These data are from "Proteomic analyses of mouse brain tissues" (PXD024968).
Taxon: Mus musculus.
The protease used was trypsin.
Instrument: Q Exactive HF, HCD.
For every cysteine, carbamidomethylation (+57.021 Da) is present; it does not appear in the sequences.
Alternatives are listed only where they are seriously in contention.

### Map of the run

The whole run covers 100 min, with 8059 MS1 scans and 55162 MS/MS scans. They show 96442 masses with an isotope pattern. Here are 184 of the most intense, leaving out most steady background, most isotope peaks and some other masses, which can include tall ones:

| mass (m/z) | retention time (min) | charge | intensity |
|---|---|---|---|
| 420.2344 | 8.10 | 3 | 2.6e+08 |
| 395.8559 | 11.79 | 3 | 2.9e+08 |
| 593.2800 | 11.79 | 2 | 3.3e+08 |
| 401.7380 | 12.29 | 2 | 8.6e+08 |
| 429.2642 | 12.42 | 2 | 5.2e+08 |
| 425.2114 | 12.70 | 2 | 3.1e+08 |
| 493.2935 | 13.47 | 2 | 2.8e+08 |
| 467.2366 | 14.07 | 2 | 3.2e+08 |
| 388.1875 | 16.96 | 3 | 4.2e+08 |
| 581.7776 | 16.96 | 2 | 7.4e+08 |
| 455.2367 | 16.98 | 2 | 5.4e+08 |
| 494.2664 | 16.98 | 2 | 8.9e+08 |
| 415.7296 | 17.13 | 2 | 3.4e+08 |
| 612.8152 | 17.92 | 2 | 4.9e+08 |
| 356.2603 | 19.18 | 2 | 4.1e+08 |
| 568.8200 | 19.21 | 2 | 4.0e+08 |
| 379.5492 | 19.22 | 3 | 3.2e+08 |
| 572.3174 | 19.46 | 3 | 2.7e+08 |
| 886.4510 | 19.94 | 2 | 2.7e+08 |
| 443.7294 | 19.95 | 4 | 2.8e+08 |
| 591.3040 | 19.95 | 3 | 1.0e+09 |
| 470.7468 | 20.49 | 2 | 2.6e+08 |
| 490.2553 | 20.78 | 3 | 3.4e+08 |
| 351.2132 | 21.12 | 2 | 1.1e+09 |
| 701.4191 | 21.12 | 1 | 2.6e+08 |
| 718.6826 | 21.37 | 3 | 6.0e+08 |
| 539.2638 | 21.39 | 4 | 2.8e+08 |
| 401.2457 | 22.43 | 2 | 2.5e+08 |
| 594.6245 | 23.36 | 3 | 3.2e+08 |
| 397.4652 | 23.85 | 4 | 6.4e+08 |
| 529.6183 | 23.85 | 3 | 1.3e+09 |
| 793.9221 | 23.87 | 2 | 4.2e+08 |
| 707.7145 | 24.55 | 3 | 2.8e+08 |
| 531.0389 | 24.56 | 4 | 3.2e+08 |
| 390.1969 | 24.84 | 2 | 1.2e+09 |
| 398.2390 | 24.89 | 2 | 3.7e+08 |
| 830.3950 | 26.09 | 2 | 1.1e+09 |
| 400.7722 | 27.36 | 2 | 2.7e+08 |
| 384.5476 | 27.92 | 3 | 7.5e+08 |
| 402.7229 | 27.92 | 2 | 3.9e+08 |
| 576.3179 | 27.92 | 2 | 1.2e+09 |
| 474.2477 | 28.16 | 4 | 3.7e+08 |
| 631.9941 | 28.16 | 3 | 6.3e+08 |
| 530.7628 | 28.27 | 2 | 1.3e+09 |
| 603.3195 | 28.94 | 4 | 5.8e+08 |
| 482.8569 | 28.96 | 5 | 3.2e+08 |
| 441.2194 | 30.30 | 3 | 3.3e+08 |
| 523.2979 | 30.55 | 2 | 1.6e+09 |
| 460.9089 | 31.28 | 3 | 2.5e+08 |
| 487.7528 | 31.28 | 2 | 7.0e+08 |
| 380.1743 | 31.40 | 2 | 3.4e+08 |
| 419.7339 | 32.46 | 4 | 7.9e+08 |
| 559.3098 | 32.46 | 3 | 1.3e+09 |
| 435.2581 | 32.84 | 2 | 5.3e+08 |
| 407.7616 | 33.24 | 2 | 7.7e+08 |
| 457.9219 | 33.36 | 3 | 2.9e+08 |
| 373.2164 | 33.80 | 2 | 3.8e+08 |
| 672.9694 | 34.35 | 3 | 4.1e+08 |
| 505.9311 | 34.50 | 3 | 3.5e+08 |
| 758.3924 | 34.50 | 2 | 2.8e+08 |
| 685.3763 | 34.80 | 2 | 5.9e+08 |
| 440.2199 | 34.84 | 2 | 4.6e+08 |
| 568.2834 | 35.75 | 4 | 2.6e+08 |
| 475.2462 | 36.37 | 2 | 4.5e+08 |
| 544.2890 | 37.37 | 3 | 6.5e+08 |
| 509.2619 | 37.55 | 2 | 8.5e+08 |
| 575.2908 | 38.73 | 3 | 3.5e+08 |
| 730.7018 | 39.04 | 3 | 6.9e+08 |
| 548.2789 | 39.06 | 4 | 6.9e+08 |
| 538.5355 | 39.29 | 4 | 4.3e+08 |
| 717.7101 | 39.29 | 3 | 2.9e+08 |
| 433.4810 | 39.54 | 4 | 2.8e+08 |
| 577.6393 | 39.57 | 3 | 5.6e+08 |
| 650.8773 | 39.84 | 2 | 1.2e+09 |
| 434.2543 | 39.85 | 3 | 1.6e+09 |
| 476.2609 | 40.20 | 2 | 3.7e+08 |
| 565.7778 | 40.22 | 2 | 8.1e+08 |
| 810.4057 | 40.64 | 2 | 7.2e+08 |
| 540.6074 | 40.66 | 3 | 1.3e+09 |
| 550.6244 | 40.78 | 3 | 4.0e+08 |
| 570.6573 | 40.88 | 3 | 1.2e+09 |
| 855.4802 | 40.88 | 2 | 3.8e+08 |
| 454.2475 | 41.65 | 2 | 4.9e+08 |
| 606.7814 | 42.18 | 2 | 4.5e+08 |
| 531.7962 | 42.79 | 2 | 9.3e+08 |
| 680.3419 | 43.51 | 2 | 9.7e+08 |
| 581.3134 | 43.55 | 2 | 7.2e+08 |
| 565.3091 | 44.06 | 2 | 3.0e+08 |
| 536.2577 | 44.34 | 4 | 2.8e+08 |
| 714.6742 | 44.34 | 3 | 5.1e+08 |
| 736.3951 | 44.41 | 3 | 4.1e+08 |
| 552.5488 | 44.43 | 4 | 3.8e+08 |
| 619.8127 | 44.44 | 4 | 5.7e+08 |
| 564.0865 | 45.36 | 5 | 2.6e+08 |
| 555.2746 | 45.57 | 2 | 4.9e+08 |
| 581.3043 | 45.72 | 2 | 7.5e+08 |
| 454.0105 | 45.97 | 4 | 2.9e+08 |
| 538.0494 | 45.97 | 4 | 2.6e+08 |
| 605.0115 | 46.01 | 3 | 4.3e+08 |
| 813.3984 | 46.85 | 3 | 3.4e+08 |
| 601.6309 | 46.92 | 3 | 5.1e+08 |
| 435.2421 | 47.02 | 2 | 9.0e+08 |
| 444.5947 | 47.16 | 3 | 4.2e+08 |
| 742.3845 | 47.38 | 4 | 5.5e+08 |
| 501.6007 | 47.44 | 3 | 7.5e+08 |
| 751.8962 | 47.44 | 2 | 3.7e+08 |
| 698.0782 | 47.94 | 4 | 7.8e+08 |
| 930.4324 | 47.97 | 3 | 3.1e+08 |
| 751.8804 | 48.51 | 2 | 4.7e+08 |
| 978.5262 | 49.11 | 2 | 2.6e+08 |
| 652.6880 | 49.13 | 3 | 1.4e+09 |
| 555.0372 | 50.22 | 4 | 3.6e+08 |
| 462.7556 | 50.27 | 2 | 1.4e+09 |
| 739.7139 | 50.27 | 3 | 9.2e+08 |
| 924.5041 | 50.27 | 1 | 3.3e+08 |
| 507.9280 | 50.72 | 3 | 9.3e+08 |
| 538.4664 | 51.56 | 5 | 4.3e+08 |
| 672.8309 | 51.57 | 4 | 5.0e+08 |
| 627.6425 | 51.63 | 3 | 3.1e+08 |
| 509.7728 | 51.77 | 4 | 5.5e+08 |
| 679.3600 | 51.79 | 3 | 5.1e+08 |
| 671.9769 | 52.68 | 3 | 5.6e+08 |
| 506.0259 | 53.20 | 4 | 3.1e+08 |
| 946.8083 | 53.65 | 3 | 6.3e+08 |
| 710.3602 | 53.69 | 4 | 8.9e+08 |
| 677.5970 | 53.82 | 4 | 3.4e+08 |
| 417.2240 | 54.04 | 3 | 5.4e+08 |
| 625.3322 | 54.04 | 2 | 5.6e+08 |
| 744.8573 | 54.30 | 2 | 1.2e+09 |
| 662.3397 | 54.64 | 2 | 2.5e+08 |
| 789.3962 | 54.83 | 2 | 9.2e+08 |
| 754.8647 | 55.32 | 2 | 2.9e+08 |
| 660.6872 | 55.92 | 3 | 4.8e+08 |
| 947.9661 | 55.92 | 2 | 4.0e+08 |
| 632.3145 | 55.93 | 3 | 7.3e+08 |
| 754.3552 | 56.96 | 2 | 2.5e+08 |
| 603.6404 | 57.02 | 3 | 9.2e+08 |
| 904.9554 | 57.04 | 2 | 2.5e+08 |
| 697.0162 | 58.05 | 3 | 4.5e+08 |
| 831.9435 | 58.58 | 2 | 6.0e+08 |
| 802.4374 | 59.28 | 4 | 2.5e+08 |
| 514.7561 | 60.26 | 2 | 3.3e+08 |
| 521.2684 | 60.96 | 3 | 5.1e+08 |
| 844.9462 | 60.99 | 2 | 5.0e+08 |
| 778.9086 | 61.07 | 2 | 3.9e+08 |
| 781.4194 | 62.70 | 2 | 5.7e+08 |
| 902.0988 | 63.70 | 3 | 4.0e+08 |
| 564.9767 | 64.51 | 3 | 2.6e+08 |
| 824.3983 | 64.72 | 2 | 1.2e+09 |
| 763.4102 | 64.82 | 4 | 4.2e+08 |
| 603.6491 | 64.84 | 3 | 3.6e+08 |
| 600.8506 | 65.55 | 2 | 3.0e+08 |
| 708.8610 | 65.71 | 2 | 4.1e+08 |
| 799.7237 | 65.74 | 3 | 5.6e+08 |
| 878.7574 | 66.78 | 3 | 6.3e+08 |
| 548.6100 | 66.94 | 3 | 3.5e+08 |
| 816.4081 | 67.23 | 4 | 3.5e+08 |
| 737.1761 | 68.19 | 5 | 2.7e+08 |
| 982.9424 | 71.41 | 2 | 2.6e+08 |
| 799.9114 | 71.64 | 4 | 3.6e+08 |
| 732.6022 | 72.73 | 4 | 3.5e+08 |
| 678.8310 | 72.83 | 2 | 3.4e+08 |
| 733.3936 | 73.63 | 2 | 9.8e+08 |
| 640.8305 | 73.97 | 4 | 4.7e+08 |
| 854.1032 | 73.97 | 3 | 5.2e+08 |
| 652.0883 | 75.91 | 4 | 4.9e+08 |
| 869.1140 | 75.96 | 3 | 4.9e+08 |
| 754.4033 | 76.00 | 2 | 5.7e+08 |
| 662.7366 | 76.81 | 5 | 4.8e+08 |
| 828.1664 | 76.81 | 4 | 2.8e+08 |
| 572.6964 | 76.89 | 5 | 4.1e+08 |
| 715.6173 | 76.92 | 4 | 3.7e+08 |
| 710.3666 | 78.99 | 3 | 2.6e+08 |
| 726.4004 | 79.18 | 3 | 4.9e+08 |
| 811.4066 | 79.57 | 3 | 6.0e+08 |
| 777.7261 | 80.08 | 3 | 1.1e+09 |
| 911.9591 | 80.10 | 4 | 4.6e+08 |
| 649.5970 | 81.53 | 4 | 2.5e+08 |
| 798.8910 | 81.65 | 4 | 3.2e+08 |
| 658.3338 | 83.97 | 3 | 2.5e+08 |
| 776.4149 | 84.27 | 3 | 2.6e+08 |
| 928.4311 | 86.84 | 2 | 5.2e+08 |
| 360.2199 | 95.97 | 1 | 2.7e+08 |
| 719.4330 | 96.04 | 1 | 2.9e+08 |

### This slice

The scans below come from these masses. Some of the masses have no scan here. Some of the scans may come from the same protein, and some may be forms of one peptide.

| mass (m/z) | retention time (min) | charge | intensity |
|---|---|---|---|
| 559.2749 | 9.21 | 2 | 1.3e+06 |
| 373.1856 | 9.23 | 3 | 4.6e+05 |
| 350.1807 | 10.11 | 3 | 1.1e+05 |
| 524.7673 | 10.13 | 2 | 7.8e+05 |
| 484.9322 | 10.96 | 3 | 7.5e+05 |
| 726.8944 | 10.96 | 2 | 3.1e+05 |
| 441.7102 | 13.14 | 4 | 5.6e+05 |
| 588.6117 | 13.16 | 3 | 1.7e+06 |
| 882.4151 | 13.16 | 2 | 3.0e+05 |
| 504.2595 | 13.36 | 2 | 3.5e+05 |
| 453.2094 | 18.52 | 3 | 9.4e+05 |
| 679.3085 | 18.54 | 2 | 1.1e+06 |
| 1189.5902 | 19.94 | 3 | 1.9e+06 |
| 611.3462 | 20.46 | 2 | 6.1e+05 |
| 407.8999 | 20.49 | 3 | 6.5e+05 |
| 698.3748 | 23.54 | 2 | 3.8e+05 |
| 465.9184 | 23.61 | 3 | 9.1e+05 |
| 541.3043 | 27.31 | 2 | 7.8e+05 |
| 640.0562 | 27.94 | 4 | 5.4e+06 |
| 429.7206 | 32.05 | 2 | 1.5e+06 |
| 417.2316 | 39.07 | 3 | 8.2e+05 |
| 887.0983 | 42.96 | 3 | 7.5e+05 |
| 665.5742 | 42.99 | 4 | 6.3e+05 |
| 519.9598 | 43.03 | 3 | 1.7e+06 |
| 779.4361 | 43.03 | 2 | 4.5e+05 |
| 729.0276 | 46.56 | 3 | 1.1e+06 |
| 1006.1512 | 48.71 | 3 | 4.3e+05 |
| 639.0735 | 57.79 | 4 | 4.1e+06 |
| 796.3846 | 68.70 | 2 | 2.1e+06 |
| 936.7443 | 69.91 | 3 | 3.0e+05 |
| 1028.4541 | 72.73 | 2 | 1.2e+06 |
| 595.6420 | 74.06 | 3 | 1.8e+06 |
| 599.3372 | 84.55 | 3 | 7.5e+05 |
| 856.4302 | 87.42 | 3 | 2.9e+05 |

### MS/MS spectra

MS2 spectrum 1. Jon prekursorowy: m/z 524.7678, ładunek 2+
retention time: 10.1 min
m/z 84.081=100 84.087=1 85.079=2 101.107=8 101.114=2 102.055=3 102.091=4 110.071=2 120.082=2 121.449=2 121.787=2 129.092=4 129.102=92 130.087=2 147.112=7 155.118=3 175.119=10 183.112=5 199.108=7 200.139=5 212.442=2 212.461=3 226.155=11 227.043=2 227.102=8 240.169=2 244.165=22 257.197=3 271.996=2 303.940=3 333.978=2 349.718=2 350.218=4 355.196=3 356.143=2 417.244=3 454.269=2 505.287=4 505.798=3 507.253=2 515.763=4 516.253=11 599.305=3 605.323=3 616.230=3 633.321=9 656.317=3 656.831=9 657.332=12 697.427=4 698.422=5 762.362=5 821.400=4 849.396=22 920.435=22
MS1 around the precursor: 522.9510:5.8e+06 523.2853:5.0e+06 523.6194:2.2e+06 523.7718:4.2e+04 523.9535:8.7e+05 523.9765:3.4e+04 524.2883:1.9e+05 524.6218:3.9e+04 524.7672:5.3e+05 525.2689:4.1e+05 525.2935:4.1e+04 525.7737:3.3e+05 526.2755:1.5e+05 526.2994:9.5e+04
Best hit: KASESELER
Confidence: firm
Alternative assignments: n/a
Protein: Plectin (Plec, Q9QXS1)
Peak identities: 175.119 = y(1), 417.244 = y(3), 633.321 = y(5), 762.362 = y(6), 849.396 = y(7), 920.435 = y(8), 200.139 = b(2), 183.112 = b(2)-NH3, 101.107 = a(1), 515.763 = precursor-H2O^2, 516.253 = precursor-NH3^2, 84.081 = immonium K-NH3, 102.055 = immonium E

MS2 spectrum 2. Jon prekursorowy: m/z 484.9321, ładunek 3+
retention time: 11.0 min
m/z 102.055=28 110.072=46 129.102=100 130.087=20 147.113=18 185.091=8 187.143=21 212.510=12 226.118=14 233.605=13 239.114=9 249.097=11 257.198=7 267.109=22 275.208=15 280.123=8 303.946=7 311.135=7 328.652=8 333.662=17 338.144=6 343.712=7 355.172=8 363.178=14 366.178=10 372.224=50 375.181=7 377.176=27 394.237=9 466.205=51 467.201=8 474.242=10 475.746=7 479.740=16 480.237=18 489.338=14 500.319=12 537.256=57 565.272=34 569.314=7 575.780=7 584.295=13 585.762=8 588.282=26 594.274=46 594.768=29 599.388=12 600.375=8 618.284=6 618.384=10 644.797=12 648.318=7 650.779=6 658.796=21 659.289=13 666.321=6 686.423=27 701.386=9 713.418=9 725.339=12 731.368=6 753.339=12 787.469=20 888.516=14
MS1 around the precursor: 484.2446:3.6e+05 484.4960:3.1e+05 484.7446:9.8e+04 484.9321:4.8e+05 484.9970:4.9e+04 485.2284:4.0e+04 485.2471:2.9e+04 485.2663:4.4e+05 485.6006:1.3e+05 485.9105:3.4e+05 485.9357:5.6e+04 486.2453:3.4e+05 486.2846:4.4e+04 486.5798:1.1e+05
Best hit: HEAQVTTSVKPQK
Confidence: firm
Alternative assignments: n/a
Protein: Obscurin (Obscn, A2AAJ9)
Peak identities: 147.113 = y(1), 372.224 = y(3), 500.319 = y(4), 599.388 = y(5), 686.423 = y(6), 343.712 = y(6)^2, 787.469 = y(7), 394.237 = y(7)^2, 888.516 = y(8), 267.109 = b(2), 338.144 = b(3), 466.205 = b(4), 233.605 = b(4)^2, 565.272 = b(5), 666.321 = b(6), 333.662 = b(6)^2, 129.102 = y(1)-H2O, 130.087 = y(1)-NH3, 249.097 = b(2)-H2O, 375.181 = b(7)-H2O^2, 239.114 = a(2), 102.055 = immonium E, 110.072 = immonium H

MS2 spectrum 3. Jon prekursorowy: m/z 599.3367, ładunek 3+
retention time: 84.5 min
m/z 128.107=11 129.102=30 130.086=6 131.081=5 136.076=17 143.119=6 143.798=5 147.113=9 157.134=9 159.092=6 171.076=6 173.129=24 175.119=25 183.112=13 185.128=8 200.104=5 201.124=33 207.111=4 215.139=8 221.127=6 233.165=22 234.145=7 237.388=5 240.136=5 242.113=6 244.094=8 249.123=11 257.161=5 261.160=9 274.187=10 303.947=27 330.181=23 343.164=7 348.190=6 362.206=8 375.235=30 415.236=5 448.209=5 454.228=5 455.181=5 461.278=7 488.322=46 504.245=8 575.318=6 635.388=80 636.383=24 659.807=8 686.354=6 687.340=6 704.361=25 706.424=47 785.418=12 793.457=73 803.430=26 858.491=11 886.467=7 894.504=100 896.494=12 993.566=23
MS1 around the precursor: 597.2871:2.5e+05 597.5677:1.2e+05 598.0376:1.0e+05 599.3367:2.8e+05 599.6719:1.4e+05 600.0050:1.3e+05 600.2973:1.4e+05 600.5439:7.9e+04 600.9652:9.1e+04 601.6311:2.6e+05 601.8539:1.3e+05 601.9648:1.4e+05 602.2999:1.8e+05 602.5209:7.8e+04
Best hit: VTFLAGDVVTSAFLTVR
Confidence: firm
Alternative assignments: n/a
Protein: Obscurin (Obscn, A2AAJ9)
Peak identities: 175.119 = y(1), 274.187 = y(2), 375.235 = y(3), 488.322 = y(4), 635.388 = y(5), 706.424 = y(6), 793.457 = y(7), 894.504 = y(8), 993.566 = y(9), 201.124 = b(2), 348.190 = b(3), 461.278 = b(4), 704.361 = b(7), 803.430 = b(8), 257.161 = y(2)-NH3, 183.112 = b(2)-H2O, 330.181 = b(3)-H2O, 686.354 = b(7)-H2O, 785.418 = b(8)-H2O, 173.129 = a(2), 157.134 = internal LA-CO, 185.128 = internal LA, 215.139 = internal LT, 221.127 = internal TF-CO, 233.165 = internal FL-CO, 244.094 = internal AGD, 249.123 = internal TF, 261.160 = internal FL, 362.206 = internal TFL

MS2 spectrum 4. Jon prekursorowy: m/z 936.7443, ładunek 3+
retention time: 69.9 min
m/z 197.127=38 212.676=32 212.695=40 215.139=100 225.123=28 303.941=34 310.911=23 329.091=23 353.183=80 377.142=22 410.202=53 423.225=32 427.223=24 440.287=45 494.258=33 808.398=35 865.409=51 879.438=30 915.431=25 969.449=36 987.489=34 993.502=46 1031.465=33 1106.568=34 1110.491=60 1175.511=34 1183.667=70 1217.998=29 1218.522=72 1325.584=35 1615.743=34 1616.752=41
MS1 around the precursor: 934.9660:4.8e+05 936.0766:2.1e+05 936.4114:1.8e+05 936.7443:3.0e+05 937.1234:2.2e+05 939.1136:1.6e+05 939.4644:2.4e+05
Best hit: ELQGCGTDDDVAMCFIKNQEAFEK at M+3
Confidence: good
Alternative assignments: n/a
Protein: Obscurin (Obscn, A2AAJ9)
Peak identities: 423.225 = y(3), 494.258 = y(4), 865.409 = y(7), 993.502 = y(8), 1106.568 = y(9), 1615.743 = y(13), 808.398 = y(13)^2, 915.431 = y(15)^2, 1217.998 = y(21)^2, 225.123 = b(2)-H2O, 353.183 = b(3)-H2O, 410.202 = b(4)-H2O, 215.139 = a(2), 1616.752 = y(13)+i

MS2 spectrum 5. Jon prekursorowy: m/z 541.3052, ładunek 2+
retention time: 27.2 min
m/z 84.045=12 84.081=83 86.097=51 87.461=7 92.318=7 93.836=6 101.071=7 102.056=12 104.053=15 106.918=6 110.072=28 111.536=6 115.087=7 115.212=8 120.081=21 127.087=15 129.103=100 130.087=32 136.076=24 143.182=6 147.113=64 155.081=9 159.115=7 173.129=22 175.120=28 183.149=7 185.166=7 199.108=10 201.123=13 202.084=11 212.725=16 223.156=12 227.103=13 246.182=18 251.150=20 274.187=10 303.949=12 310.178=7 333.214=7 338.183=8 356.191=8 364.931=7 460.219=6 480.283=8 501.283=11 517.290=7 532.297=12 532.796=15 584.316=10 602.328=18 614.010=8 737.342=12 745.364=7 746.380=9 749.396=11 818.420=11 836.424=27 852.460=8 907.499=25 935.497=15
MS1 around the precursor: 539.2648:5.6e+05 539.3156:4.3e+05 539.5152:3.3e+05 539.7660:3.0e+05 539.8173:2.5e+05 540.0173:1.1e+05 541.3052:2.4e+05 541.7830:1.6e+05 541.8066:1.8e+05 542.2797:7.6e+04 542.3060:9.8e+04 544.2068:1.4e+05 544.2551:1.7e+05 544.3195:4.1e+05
Best hit: RGSSITFSVK
Confidence: firm
Alternative assignments: n/a
Protein: Obscurin (Obscn, A2AAJ9)
Peak identities: 147.113 = y(1), 246.182 = y(2), 333.214 = y(3), 480.283 = y(4), 501.283 = b(5), 602.328 = b(6), 749.396 = b(7), 836.424 = b(8), 935.497 = b(9), 129.103 = y(1)-H2O, 130.087 = y(1)-NH3, 907.499 = y(9)-H2O, 584.316 = b(6)-H2O, 818.420 = b(8)-H2O, 532.297 = precursor-H2O^2, 532.796 = precursor-NH3^2, 84.081 = immonium K-NH3, 86.097 = immonium L/I, 120.081 = immonium F

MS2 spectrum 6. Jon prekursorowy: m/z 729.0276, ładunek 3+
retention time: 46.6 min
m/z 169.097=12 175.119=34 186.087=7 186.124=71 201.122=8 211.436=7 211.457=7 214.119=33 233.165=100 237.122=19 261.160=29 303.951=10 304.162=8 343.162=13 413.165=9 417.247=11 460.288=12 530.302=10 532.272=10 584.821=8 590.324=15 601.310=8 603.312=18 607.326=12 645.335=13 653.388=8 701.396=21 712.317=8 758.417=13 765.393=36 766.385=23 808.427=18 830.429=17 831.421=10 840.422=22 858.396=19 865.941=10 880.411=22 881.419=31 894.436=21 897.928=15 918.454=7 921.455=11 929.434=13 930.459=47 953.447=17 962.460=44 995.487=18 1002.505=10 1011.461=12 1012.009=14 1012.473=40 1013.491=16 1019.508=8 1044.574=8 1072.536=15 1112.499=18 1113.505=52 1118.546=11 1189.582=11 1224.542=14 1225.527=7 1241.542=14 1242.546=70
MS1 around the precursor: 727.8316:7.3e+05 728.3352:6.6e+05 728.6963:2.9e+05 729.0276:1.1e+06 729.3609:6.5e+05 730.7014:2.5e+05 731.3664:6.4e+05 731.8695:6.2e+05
Best hit: FIEDLRSQEATEGTM[+15.9949]ATLR at M+1
Confidence: firm
Alternative assignments: n/a
Protein: Obscurin (Obscn, A2AAJ9)
Peak identities: 175.119 = y(1), 460.288 = y(4), 607.326 = y(5), 304.162 = y(5)^2, 765.393 = y(7), 894.436 = y(8), 995.487 = y(9), 840.422 = y(15)^2, 897.928 = y(16)^2, 962.460 = y(17)^2, 261.160 = b(2), 1118.546 = b(9), 1189.582 = b(10), 186.124 = y(3)-H2O^2, 701.396 = y(7)-CH4SO, 808.427 = y(15)-CH4SO^2, 831.421 = y(15)-H2O^2, 865.941 = y(16)-CH4SO^2, 930.459 = y(17)-CH4SO^2, 953.447 = y(17)-H2O^2, 233.165 = a(2)

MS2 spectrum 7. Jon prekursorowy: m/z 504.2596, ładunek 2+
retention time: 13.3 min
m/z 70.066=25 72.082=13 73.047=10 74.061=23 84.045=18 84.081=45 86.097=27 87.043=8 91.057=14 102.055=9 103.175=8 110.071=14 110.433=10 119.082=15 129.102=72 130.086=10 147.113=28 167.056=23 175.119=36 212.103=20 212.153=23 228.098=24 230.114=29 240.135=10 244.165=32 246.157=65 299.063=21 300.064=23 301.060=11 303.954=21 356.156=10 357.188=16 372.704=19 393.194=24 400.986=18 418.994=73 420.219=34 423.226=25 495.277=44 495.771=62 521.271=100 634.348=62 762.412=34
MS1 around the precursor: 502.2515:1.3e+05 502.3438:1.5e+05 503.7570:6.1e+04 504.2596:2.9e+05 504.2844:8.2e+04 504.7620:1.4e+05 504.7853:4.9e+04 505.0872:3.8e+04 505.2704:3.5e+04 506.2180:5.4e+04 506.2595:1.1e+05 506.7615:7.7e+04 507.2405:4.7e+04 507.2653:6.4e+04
Best hit: GSTQLTSSAR
Confidence: firm
Alternative assignments: n/a
Protein: Obscurin (Obscn, A2AAJ9)
Peak identities: 175.119 = y(1), 246.157 = y(2), 420.219 = y(4), 521.271 = y(5), 634.348 = y(6), 762.412 = y(7), 372.704 = y(7)-H2O^2, 423.226 = y(8)-H2O^2, 228.098 = b(3)-H2O, 356.156 = b(4)-H2O, 74.061 = immonium T, 84.045 = immonium Q-NH3, 86.097 = immonium L/I

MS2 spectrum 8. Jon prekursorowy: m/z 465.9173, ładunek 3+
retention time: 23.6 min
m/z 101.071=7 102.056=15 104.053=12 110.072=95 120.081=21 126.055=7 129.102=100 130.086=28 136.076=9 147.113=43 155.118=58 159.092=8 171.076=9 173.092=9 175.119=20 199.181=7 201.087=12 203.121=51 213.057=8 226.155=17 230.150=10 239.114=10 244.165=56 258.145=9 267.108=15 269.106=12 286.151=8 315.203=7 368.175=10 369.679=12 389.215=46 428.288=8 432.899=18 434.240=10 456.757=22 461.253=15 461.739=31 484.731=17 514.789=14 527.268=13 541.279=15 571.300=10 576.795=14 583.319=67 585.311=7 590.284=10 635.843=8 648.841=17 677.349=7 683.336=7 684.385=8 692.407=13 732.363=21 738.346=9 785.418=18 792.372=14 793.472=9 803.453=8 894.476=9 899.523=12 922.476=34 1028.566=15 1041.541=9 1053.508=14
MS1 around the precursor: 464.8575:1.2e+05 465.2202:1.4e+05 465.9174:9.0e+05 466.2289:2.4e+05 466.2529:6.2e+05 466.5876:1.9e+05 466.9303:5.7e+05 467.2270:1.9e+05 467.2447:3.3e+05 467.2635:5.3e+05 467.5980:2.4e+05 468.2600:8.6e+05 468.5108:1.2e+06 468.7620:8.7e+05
Best hit: VMHETVRDLAPK
Confidence: firm
Alternative assignments: n/a
Protein: Hexokinase-2 (Hk2, O08528)
Peak identities: 147.113 = y(1), 244.165 = y(2), 315.203 = y(3), 428.288 = y(4), 899.523 = y(8), 1028.566 = y(9), 514.789 = y(9)^2, 583.319 = y(10)^2, 389.215 = y(10)^3, 648.841 = y(11)^2, 432.899 = y(11)^3, 368.175 = b(3), 484.731 = b(8)^2, 541.279 = b(9)^2, 576.795 = b(10)^2, 129.102 = y(1)-H2O, 130.086 = y(1)-NH3, 226.155 = y(2)-H2O, 203.121 = a(2), 102.056 = immonium E, 104.053 = immonium M, 110.072 = immonium H

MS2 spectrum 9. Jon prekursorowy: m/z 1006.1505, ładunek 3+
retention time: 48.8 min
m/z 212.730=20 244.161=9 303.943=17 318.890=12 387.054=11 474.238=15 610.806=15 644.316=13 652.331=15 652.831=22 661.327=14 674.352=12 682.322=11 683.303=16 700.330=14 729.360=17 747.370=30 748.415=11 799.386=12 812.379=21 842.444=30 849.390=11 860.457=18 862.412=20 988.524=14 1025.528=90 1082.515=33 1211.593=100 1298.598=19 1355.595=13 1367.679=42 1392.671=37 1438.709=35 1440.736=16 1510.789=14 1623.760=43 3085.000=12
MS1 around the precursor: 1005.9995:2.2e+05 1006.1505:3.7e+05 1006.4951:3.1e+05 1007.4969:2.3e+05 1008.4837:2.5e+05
Best hit: VQHLRQEAEETAPDLSEGYSTADELAR at M+1
Confidence: good
Alternative assignments: n/a
Protein: Obscurin (Obscn, A2AAJ9)
Peak identities: 674.352 = y(6), 862.412 = y(8), 1082.515 = y(10), 1298.598 = y(12), 1623.760 = y(15), 812.379 = y(15)^2, 610.806 = b(10)^2, 661.327 = b(11)^2, 1392.671 = b(12), 652.331 = b(11)-H2O^2, 652.831 = b(11)-H2O^2+i

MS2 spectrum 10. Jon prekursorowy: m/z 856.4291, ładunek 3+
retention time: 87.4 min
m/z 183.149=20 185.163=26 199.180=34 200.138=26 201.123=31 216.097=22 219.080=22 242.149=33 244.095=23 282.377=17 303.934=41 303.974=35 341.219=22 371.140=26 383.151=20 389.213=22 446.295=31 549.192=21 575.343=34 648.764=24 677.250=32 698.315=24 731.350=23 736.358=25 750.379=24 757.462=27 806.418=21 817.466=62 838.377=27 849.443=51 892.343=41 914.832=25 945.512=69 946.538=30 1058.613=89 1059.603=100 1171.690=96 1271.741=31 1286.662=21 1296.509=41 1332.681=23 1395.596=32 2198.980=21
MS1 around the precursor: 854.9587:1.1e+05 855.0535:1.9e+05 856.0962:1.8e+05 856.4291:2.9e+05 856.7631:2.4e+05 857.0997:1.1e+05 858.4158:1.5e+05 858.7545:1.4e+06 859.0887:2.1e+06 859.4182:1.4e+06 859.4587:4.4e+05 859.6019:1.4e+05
Best hit: unidentified

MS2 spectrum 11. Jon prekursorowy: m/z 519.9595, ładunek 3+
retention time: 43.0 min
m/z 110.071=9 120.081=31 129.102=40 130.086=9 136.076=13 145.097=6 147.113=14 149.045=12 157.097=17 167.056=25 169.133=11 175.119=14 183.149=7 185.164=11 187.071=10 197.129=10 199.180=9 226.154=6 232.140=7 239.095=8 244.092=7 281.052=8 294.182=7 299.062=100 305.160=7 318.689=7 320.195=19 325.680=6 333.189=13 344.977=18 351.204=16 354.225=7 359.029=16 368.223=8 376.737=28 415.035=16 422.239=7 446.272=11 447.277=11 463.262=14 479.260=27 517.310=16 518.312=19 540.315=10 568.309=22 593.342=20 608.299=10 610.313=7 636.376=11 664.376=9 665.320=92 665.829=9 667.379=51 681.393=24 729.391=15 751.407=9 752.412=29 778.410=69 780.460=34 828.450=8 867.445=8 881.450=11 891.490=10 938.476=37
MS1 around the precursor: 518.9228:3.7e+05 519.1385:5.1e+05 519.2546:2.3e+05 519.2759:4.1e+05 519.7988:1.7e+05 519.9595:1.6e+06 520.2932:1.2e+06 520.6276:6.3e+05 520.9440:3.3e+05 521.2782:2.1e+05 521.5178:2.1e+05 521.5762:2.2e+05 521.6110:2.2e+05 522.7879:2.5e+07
Best hit: VPKENVLIGEGAGFK
Confidence: firm
Alternative assignments: n/a
Protein: Medium-chain specific acyl-CoA dehydrogenase, mitochondrial (Acadm, P45952)
Peak identities: 147.113 = y(1), 294.182 = y(2), 351.204 = y(3), 422.239 = y(4), 479.260 = y(5), 608.299 = y(6), 665.320 = y(7), 778.410 = y(8), 891.490 = y(9), 197.129 = b(2), 568.309 = b(5), 667.379 = b(6), 780.460 = b(7), 447.277 = b(8)^2, 540.315 = b(10)^2, 129.102 = y(1)-H2O, 130.086 = y(1)-NH3, 325.680 = b(6)-NH3^2, 169.133 = a(2), 244.092 = internal GEG, 681.393 = internal PKENVL, 120.081 = immonium F
Probably mixed in: VGESFALTGR (2+), giving 157.097 = b(2), 175.119 = y(1), 232.140 = y(2), 333.189 = y(3), 446.272 = y(4), 517.310 = y(5), 664.376 = y(6), 751.407 = y(7)

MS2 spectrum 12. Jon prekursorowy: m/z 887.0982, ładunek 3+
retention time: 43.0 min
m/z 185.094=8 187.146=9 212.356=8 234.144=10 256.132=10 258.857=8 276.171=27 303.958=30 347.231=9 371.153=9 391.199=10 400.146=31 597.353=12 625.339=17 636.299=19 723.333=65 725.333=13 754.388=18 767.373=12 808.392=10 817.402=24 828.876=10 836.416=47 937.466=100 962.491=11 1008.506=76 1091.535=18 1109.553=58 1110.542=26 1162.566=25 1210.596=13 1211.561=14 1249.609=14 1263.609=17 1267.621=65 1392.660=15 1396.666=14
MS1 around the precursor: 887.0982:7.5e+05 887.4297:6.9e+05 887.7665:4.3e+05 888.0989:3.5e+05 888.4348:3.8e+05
Best hit: FKDSLKNEEATEGTTATLSCELSK
Confidence: firm
Alternative assignments: n/a
Protein: Obscurin (Obscn, A2AAJ9)
Peak identities: 234.144 = y(2), 347.231 = y(3), 636.299 = y(5), 723.333 = y(6), 836.416 = y(7), 937.466 = y(8), 1008.506 = y(9), 1109.553 = y(10), 1210.596 = y(11), 1267.621 = y(12), 1396.666 = y(13), 276.171 = b(2), 391.199 = b(3), 962.491 = b(8), 1091.535 = b(9), 1162.566 = b(10), 1263.609 = b(11), 1392.660 = b(12), 725.333 = b(13)^2, 1249.609 = y(12)-H2O, 817.402 = b(15)-H2O^2

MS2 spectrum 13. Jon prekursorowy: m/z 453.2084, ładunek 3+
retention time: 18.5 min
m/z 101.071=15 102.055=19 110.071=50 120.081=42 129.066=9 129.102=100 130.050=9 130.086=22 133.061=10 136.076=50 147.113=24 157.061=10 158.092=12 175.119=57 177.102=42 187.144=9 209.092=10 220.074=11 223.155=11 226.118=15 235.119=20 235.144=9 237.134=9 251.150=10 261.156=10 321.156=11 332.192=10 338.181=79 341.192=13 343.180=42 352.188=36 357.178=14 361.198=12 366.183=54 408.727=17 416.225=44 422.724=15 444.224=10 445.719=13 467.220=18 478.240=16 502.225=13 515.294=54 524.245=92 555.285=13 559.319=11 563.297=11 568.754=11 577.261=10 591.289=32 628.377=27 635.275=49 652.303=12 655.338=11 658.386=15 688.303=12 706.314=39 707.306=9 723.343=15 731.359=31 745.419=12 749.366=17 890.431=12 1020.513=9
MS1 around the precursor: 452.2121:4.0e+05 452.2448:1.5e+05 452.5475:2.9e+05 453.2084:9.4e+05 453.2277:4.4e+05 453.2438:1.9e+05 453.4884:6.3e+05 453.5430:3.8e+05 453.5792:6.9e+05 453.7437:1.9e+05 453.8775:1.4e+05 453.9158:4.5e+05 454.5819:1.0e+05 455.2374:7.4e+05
Best hit: GFRTEDQGEYR
Confidence: firm
Alternative assignments: n/a
Protein: Obscurin (Obscn, A2AAJ9)
Peak identities: 175.119 = y(1), 338.181 = y(2), 467.220 = y(3), 524.245 = y(4), 652.303 = y(5), 577.261 = y(9)^2, 361.198 = b(3), 591.289 = b(5), 706.314 = b(6), 158.092 = y(1)-NH3, 321.156 = y(2)-NH3, 635.275 = y(5)-NH3, 568.754 = y(9)-NH3^2, 688.303 = b(6)-H2O, 177.102 = a(2), 563.297 = a(5), 502.225 = internal RTED, 101.071 = immonium Q, 102.055 = immonium E, 120.081 = immonium F, 136.076 = immonium Y
Probably mixed in: EGPRGPHLVGPSR (3+), giving 416.225 = y(4), 515.294 = y(5), 628.377 = y(6), 731.359 = b(7)

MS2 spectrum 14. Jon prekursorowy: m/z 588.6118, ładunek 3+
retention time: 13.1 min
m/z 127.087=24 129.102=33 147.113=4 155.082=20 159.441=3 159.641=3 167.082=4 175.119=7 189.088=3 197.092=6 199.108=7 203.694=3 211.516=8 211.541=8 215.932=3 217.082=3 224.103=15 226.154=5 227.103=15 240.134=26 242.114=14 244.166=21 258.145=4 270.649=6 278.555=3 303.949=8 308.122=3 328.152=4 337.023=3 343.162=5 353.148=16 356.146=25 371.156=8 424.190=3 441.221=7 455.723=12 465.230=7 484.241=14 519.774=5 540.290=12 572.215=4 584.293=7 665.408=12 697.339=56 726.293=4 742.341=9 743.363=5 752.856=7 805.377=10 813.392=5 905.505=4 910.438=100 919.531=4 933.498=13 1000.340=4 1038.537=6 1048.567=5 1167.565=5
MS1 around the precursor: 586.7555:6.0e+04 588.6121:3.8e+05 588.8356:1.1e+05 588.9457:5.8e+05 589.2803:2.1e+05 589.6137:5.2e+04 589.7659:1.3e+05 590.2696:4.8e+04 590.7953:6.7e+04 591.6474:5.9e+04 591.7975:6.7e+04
Best hit: GPSEPEEKPASDVHER
Confidence: firm
Alternative assignments: n/a
Protein: Obscurin (Obscn, A2AAJ9)
Peak identities: 175.119 = y(1), 441.221 = y(3), 540.290 = y(4), 270.649 = y(4)^2, 742.341 = y(6), 813.392 = y(7), 910.438 = y(8), 455.723 = y(8)^2, 1038.537 = y(9), 519.774 = y(9)^2, 1167.565 = y(10), 584.293 = y(10)^2, 697.339 = y(12)^2, 805.377 = y(14)^2, 155.082 = b(2), 242.114 = b(3), 371.156 = b(4), 726.293 = b(7), 424.190 = y(3)-NH3, 752.856 = y(13)-H2O^2, 224.103 = b(3)-H2O, 353.148 = b(4)-H2O, 127.087 = a(2), 343.162 = a(4), 189.088 = internal SE-CO, 199.108 = internal EP-CO, 217.082 = internal SE, 226.154 = internal KP, 227.103 = internal EP, 240.134 = internal EK-H2O, 258.145 = internal EK, 356.146 = internal EPE, 484.241 = internal PEEK

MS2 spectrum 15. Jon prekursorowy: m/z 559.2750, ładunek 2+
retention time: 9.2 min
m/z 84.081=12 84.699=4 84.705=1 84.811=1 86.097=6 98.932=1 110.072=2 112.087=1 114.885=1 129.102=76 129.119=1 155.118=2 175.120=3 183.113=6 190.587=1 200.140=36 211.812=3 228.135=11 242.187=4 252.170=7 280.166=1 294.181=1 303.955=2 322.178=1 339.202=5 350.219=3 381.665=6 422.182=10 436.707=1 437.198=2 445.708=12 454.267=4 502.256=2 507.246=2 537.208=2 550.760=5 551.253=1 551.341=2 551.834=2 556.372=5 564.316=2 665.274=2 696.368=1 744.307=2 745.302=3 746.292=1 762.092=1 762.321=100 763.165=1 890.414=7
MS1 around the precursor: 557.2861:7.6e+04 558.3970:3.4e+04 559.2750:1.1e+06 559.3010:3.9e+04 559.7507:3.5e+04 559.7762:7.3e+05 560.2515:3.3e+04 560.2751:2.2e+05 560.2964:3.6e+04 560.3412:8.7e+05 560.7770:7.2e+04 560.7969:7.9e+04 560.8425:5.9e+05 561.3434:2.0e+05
Best hit: NLKPQDSCR
Confidence: firm
Alternative assignments: n/a
Protein: Obscurin (Obscn, A2AAJ9)
Peak identities: 175.120 = y(1), 422.182 = y(3), 537.208 = y(4), 665.274 = y(5), 762.321 = y(6), 381.665 = y(6)^2, 890.414 = y(7), 445.708 = y(7)^2, 502.256 = y(8)^2, 228.135 = b(2), 696.368 = b(6), 744.307 = y(6)-H2O, 745.302 = y(6)-NH3, 436.707 = y(7)-H2O^2, 437.198 = y(7)-NH3^2, 339.202 = b(3)-NH3, 564.316 = b(5)-NH3, 200.140 = a(2), 550.760 = precursor-NH3^2, 242.187 = internal LK, 84.081 = immonium K-NH3, 86.097 = immonium L/I, 112.087 = immonium R-NH3

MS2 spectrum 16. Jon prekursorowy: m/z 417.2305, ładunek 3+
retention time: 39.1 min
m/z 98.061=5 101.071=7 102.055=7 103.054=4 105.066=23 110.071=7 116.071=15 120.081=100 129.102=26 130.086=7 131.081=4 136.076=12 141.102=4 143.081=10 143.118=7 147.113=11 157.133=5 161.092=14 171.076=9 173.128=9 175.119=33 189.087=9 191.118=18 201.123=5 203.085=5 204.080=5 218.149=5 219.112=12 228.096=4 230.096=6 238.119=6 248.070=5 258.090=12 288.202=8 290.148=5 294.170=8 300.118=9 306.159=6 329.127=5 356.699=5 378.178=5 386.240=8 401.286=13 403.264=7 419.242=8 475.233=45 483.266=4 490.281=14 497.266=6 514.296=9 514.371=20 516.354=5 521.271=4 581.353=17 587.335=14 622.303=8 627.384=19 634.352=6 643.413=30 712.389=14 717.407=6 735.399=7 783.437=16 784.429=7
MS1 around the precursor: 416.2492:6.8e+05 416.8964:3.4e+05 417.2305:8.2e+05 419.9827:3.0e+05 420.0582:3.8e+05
Best hit: KGSLQLFPCAK at M+1
Confidence: firm
Alternative assignments: n/a
Protein: Obscurin (Obscn, A2AAJ9)
Peak identities: 147.113 = y(1), 218.149 = y(2), 378.178 = y(3), 475.233 = y(4), 238.119 = y(4)^2, 622.303 = y(5), 386.240 = b(4), 514.296 = b(5), 627.384 = b(6), 129.102 = y(1)-H2O, 130.086 = y(1)-NH3, 201.123 = y(2)-NH3, 497.266 = b(5)-NH3, 329.127 = internal PCA, 101.071 = immonium Q, 120.081 = immonium F

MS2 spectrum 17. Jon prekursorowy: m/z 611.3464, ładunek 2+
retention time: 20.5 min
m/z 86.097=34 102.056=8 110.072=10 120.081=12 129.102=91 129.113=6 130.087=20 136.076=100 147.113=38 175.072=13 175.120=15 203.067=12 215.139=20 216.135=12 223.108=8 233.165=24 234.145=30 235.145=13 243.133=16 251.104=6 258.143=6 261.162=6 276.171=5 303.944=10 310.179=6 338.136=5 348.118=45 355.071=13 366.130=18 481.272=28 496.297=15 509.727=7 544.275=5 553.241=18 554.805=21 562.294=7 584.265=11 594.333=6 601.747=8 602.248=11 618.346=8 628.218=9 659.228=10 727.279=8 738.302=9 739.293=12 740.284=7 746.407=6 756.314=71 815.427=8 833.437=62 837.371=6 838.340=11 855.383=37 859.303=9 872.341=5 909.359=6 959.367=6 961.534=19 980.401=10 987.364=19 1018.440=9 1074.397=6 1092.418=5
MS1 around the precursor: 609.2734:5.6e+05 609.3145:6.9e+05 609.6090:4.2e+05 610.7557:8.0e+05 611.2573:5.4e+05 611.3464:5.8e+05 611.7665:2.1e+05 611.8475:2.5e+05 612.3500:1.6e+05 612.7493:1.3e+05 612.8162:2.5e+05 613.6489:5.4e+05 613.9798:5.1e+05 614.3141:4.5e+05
Best hit: IFKSQGTALEK
Confidence: firm
Alternative assignments: n/a
Protein: Malate dehydrogenase, cytoplasmic (Mdh1, P14152)
Peak identities: 147.113 = y(1), 618.346 = y(6), 746.407 = y(7), 961.534 = y(9), 481.272 = y(9)^2, 554.805 = y(10)^2, 261.162 = b(2), 129.102 = y(1)-H2O, 130.087 = y(1)-NH3, 258.143 = y(2)-H2O, 233.165 = a(2), 86.097 = immonium L/I, 102.056 = immonium E, 120.081 = immonium F

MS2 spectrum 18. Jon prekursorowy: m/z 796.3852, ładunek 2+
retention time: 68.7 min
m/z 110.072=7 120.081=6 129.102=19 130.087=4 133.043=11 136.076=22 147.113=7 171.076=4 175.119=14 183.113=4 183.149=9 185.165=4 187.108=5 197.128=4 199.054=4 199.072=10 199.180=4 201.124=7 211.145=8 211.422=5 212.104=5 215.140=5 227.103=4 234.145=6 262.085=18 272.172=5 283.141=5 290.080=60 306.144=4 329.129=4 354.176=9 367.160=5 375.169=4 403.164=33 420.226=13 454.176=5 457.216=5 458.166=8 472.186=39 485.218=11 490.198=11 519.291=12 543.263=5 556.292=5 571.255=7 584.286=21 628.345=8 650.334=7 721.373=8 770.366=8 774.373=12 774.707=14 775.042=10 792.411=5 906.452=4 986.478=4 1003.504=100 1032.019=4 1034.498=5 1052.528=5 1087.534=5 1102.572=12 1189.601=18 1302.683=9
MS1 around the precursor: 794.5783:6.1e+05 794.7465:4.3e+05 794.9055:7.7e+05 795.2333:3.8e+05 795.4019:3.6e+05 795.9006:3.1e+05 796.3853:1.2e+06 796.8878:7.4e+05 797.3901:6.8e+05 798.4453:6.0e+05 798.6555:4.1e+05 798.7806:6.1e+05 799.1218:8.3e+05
Best hit: CELSVPNAAMVWSK
Confidence: firm
Alternative assignments: n/a
Protein: Obscurin (Obscn, A2AAJ9)
Peak identities: 147.113 = y(1), 234.145 = y(2), 420.226 = y(3), 519.291 = y(4), 650.334 = y(5), 721.373 = y(6), 792.411 = y(7), 906.452 = y(8), 1003.504 = y(9), 1102.572 = y(10), 1189.601 = y(11), 1302.683 = y(12), 290.080 = b(2), 403.164 = b(3), 490.198 = b(4), 129.102 = y(1)-H2O, 130.087 = y(1)-NH3, 986.478 = y(9)-NH3, 472.186 = b(4)-H2O, 571.255 = b(5)-H2O, 133.043 = a(1), 262.085 = a(2), 375.169 = a(3), 183.113 = internal LS-H2O, 187.108 = internal SV, 197.128 = internal VP, 201.124 = internal LS, 212.104 = internal PN, 283.141 = internal PNA, 354.176 = internal PNAA, 485.218 = internal PNAAM, 584.286 = internal PNAAMV

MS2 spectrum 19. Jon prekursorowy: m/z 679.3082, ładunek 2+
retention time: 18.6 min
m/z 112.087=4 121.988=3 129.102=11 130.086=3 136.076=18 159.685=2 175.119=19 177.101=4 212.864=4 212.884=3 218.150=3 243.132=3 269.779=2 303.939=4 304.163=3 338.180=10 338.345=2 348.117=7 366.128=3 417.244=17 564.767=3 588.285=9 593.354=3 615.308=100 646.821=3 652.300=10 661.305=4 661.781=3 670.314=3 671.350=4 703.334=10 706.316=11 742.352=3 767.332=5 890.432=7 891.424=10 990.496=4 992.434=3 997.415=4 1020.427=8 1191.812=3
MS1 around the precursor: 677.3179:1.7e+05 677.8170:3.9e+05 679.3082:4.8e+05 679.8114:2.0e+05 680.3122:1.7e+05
The same neutral mass as scan 13, in a different charge state and at about the same time. The peaks in common include scan 13's b(6), y(1), y(2) and y(5).
Best hit: GFRTEDQGEYR
Confidence: firm
Alternative assignments: n/a
Protein: Obscurin (Obscn, A2AAJ9)
Peak identities: 175.119 = y(1), 338.180 = y(2), 652.300 = y(5), 767.332 = y(6), 997.415 = y(8), 706.316 = b(6), 1020.427 = b(9), 177.101 = a(2), 992.434 = a(9), 670.314 = precursor-H2O^2, 112.087 = immonium R-NH3, 136.076 = immonium Y

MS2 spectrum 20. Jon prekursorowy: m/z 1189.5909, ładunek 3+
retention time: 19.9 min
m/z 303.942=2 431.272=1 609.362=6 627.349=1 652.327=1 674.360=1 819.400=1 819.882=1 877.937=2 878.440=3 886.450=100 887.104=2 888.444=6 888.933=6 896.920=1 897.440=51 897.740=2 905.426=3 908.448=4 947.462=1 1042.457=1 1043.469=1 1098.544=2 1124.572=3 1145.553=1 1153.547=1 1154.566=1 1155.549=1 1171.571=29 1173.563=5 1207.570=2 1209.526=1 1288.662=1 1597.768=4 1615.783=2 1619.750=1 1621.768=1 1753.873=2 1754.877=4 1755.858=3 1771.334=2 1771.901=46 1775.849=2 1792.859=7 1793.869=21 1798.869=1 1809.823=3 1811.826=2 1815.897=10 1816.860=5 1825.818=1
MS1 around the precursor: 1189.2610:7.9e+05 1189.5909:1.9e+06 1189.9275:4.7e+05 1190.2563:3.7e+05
Best hit: LRPLPSPSPSVAAGCSESRGAALGATESEGPGRSAGK at M+2
Confidence: speculative
Alternative assignments: IPLRCTAHYVAYHVESKVYAVATSTNTPCTR at M+1 (speculative)
The evidence is split between these peptides.
Protein: Potassium/sodium hyperpolarization-activated cyclic nucleotide-gated channel 4 (Hcn4, O70507), if the peptide is right
Peak identities, taking the likeliest candidate: 1615.783 = y(18), 1771.901 = y(19), 886.450 = y(19)^2, 1793.869 = b(18), 897.440 = b(18)^2, 1597.768 = y(18)-H2O, 1753.873 = y(19)-H2O, 1754.877 = y(19)-NH3, 877.937 = y(19)-NH3^2, 1775.849 = b(18)-H2O, 888.444 = b(18)-H2O^2, 888.933 = b(18)-NH3^2, 878.440 = y(19)-NH3^2+i

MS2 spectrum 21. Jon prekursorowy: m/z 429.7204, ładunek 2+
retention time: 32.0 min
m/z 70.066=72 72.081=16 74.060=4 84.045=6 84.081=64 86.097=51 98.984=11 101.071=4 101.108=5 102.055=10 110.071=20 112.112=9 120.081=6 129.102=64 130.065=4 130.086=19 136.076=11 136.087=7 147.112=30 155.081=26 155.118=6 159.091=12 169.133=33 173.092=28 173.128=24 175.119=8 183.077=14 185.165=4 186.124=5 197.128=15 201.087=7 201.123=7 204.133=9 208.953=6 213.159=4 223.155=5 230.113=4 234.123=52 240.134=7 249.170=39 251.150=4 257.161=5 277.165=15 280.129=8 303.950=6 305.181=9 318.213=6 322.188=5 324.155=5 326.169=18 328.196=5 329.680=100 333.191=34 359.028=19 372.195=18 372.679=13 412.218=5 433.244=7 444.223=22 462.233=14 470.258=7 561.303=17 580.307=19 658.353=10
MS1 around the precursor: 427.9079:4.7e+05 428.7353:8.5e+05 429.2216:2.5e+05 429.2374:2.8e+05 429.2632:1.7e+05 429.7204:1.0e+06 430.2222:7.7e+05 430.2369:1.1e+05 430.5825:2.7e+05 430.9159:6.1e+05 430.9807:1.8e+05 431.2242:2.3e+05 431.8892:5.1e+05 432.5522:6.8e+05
Best hit: EAPVEWK
Confidence: firm
Alternative assignments: n/a
Protein: Obscurin (Obscn, A2AAJ9)
Peak identities: 147.112 = y(1), 333.191 = y(2), 462.233 = y(3), 561.303 = y(4), 658.353 = y(5), 329.680 = y(5)^2, 201.087 = b(2), 129.102 = y(1)-H2O, 130.086 = y(1)-NH3, 444.223 = y(3)-H2O, 183.077 = b(2)-H2O, 280.129 = b(3)-H2O, 102.055 = a(1), 173.092 = a(2), 326.169 = internal PVE, 70.066 = immonium P, 72.081 = immonium V, 84.045 = immonium E-H2O, 84.081 = immonium K-NH3, 101.108 = immonium K, 159.091 = immonium W

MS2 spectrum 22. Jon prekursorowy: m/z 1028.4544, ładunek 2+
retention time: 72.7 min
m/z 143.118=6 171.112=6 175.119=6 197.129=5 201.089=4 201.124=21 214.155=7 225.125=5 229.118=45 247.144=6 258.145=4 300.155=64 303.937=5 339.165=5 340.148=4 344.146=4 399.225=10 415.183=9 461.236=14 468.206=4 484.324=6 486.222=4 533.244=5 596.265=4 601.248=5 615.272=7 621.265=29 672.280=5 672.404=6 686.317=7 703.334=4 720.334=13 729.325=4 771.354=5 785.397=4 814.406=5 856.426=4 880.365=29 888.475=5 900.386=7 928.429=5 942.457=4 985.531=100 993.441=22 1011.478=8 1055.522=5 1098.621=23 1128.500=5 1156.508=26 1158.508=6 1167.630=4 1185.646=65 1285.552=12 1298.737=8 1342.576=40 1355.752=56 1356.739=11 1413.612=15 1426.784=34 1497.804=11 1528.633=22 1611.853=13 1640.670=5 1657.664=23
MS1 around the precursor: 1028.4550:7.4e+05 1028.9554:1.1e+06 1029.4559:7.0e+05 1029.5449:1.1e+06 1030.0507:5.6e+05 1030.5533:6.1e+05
Best hit: DLAVEDAGEYLCVCGQEK
Confidence: firm
Alternative assignments: n/a
Protein: Obscurin (Obscn, A2AAJ9)
Peak identities: 461.236 = y(4), 621.265 = y(5), 720.334 = y(6), 880.365 = y(7), 993.441 = y(8), 1156.508 = y(9), 1285.552 = y(10), 1342.576 = y(11), 1413.612 = y(12), 1528.633 = y(13), 1657.664 = y(14), 229.118 = b(2), 300.155 = b(3), 399.225 = b(4), 771.354 = b(8), 900.386 = b(9), 258.145 = y(2)-H2O, 1640.670 = y(14)-NH3, 201.124 = a(2), 143.118 = internal AV-CO, 171.112 = internal AV, 344.146 = internal VED, 415.183 = internal AVED

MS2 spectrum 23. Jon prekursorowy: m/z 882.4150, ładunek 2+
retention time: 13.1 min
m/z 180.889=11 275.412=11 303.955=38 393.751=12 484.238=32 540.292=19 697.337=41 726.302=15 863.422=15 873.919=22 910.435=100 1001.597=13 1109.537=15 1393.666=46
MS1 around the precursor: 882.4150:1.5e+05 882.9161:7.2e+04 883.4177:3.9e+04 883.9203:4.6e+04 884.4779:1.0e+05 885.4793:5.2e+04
The same neutral mass as scan 14, at another charge and at about the same time. Shared peaks include that scan's y(4), y(8) and y(12)^2.
Best hit: GPSEPEEKPASDVHER
Confidence: good
Alternative assignments: n/a
Protein: Obscurin (Obscn, A2AAJ9)
Peak identities: 540.292 = y(4), 910.435 = y(8), 1393.666 = y(12), 697.337 = y(12)^2, 484.238 = internal PEEK

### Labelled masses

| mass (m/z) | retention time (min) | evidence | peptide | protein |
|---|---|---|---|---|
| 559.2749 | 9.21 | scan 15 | NLKPQDSCR | Obscn |
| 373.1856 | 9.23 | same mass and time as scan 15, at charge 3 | NLKPQDSCR | Obscn |
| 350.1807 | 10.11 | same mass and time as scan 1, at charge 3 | KASESELER | Plec |
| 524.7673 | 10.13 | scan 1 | KASESELER | Plec |
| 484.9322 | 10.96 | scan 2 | HEAQVTTSVKPQK | Obscn |
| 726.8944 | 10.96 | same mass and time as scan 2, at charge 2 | HEAQVTTSVKPQK | Obscn |
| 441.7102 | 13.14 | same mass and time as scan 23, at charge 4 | GPSEPEEKPASDVHER | Obscn |
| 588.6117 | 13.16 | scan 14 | GPSEPEEKPASDVHER | Obscn |
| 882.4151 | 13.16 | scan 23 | GPSEPEEKPASDVHER | Obscn |
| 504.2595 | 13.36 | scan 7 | GSTQLTSSAR | Obscn |
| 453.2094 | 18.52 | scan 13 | GFRTEDQGEYR | Obscn |
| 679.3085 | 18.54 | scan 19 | GFRTEDQGEYR | Obscn |
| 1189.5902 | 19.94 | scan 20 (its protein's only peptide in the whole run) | LRPLPSPSPSVAAGCSESRGAALGATESEGPGRSAGK at M+2 (only a guess) | Hcn4, if the peptide is right (rests on one peptide) |
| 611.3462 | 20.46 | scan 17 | IFKSQGTALEK | Mdh1 |
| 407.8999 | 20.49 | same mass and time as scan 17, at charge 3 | IFKSQGTALEK | Mdh1 |
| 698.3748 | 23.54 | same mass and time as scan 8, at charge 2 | VMHETVRDLAPK | Hk2 |
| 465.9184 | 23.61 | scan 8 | VMHETVRDLAPK | Hk2 |
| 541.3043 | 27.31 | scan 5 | RGSSITFSVK | Obscn |
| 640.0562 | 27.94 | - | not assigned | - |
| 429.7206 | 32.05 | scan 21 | EAPVEWK | Obscn |
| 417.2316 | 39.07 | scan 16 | KGSLQLFPCAK at M+1 | Obscn |
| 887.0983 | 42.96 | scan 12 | FKDSLKNEEATEGTTATLSCELSK | Obscn |
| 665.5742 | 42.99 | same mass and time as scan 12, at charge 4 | FKDSLKNEEATEGTTATLSCELSK | Obscn |
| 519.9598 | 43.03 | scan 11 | VPKENVLIGEGAGFK | Acadm |
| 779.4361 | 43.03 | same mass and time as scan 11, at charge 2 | VPKENVLIGEGAGFK | Acadm |
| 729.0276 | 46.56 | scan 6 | FIEDLRSQEATEGTM[+15.9949]ATLR at M+1 | Obscn |
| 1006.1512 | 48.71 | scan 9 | VQHLRQEAEETAPDLSEGYSTADELAR at M+1 | Obscn |
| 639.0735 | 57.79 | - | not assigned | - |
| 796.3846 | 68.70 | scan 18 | CELSVPNAAMVWSK | Obscn |
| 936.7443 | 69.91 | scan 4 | ELQGCGTDDDVAMCFIKNQEAFEK at M+3 | Obscn |
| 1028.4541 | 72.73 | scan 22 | DLAVEDAGEYLCVCGQEK | Obscn |
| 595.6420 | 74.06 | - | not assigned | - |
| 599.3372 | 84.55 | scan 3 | VTFLAGDVVTSAFLTVR | Obscn |
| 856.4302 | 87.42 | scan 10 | not assigned | - |

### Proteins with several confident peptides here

- Scans 2, 3, 4, 5, 6, 7, 9, 12, 13, 14, 15, 16, 18, 19, 21, 22 and 23: 15 peptides of Obscurin (Obscn, A2AAJ9). These scans cover residues 3732-3738, 3884-3907, 4133-4151, 4542-4559, 4856-4869, 4958-4968, 5349-5374, 5632-5642, 5717-5743, 5784-5796, 6301-6316, 6333-6342, 6706-6729 and 7342-7351 of its 8886 residues.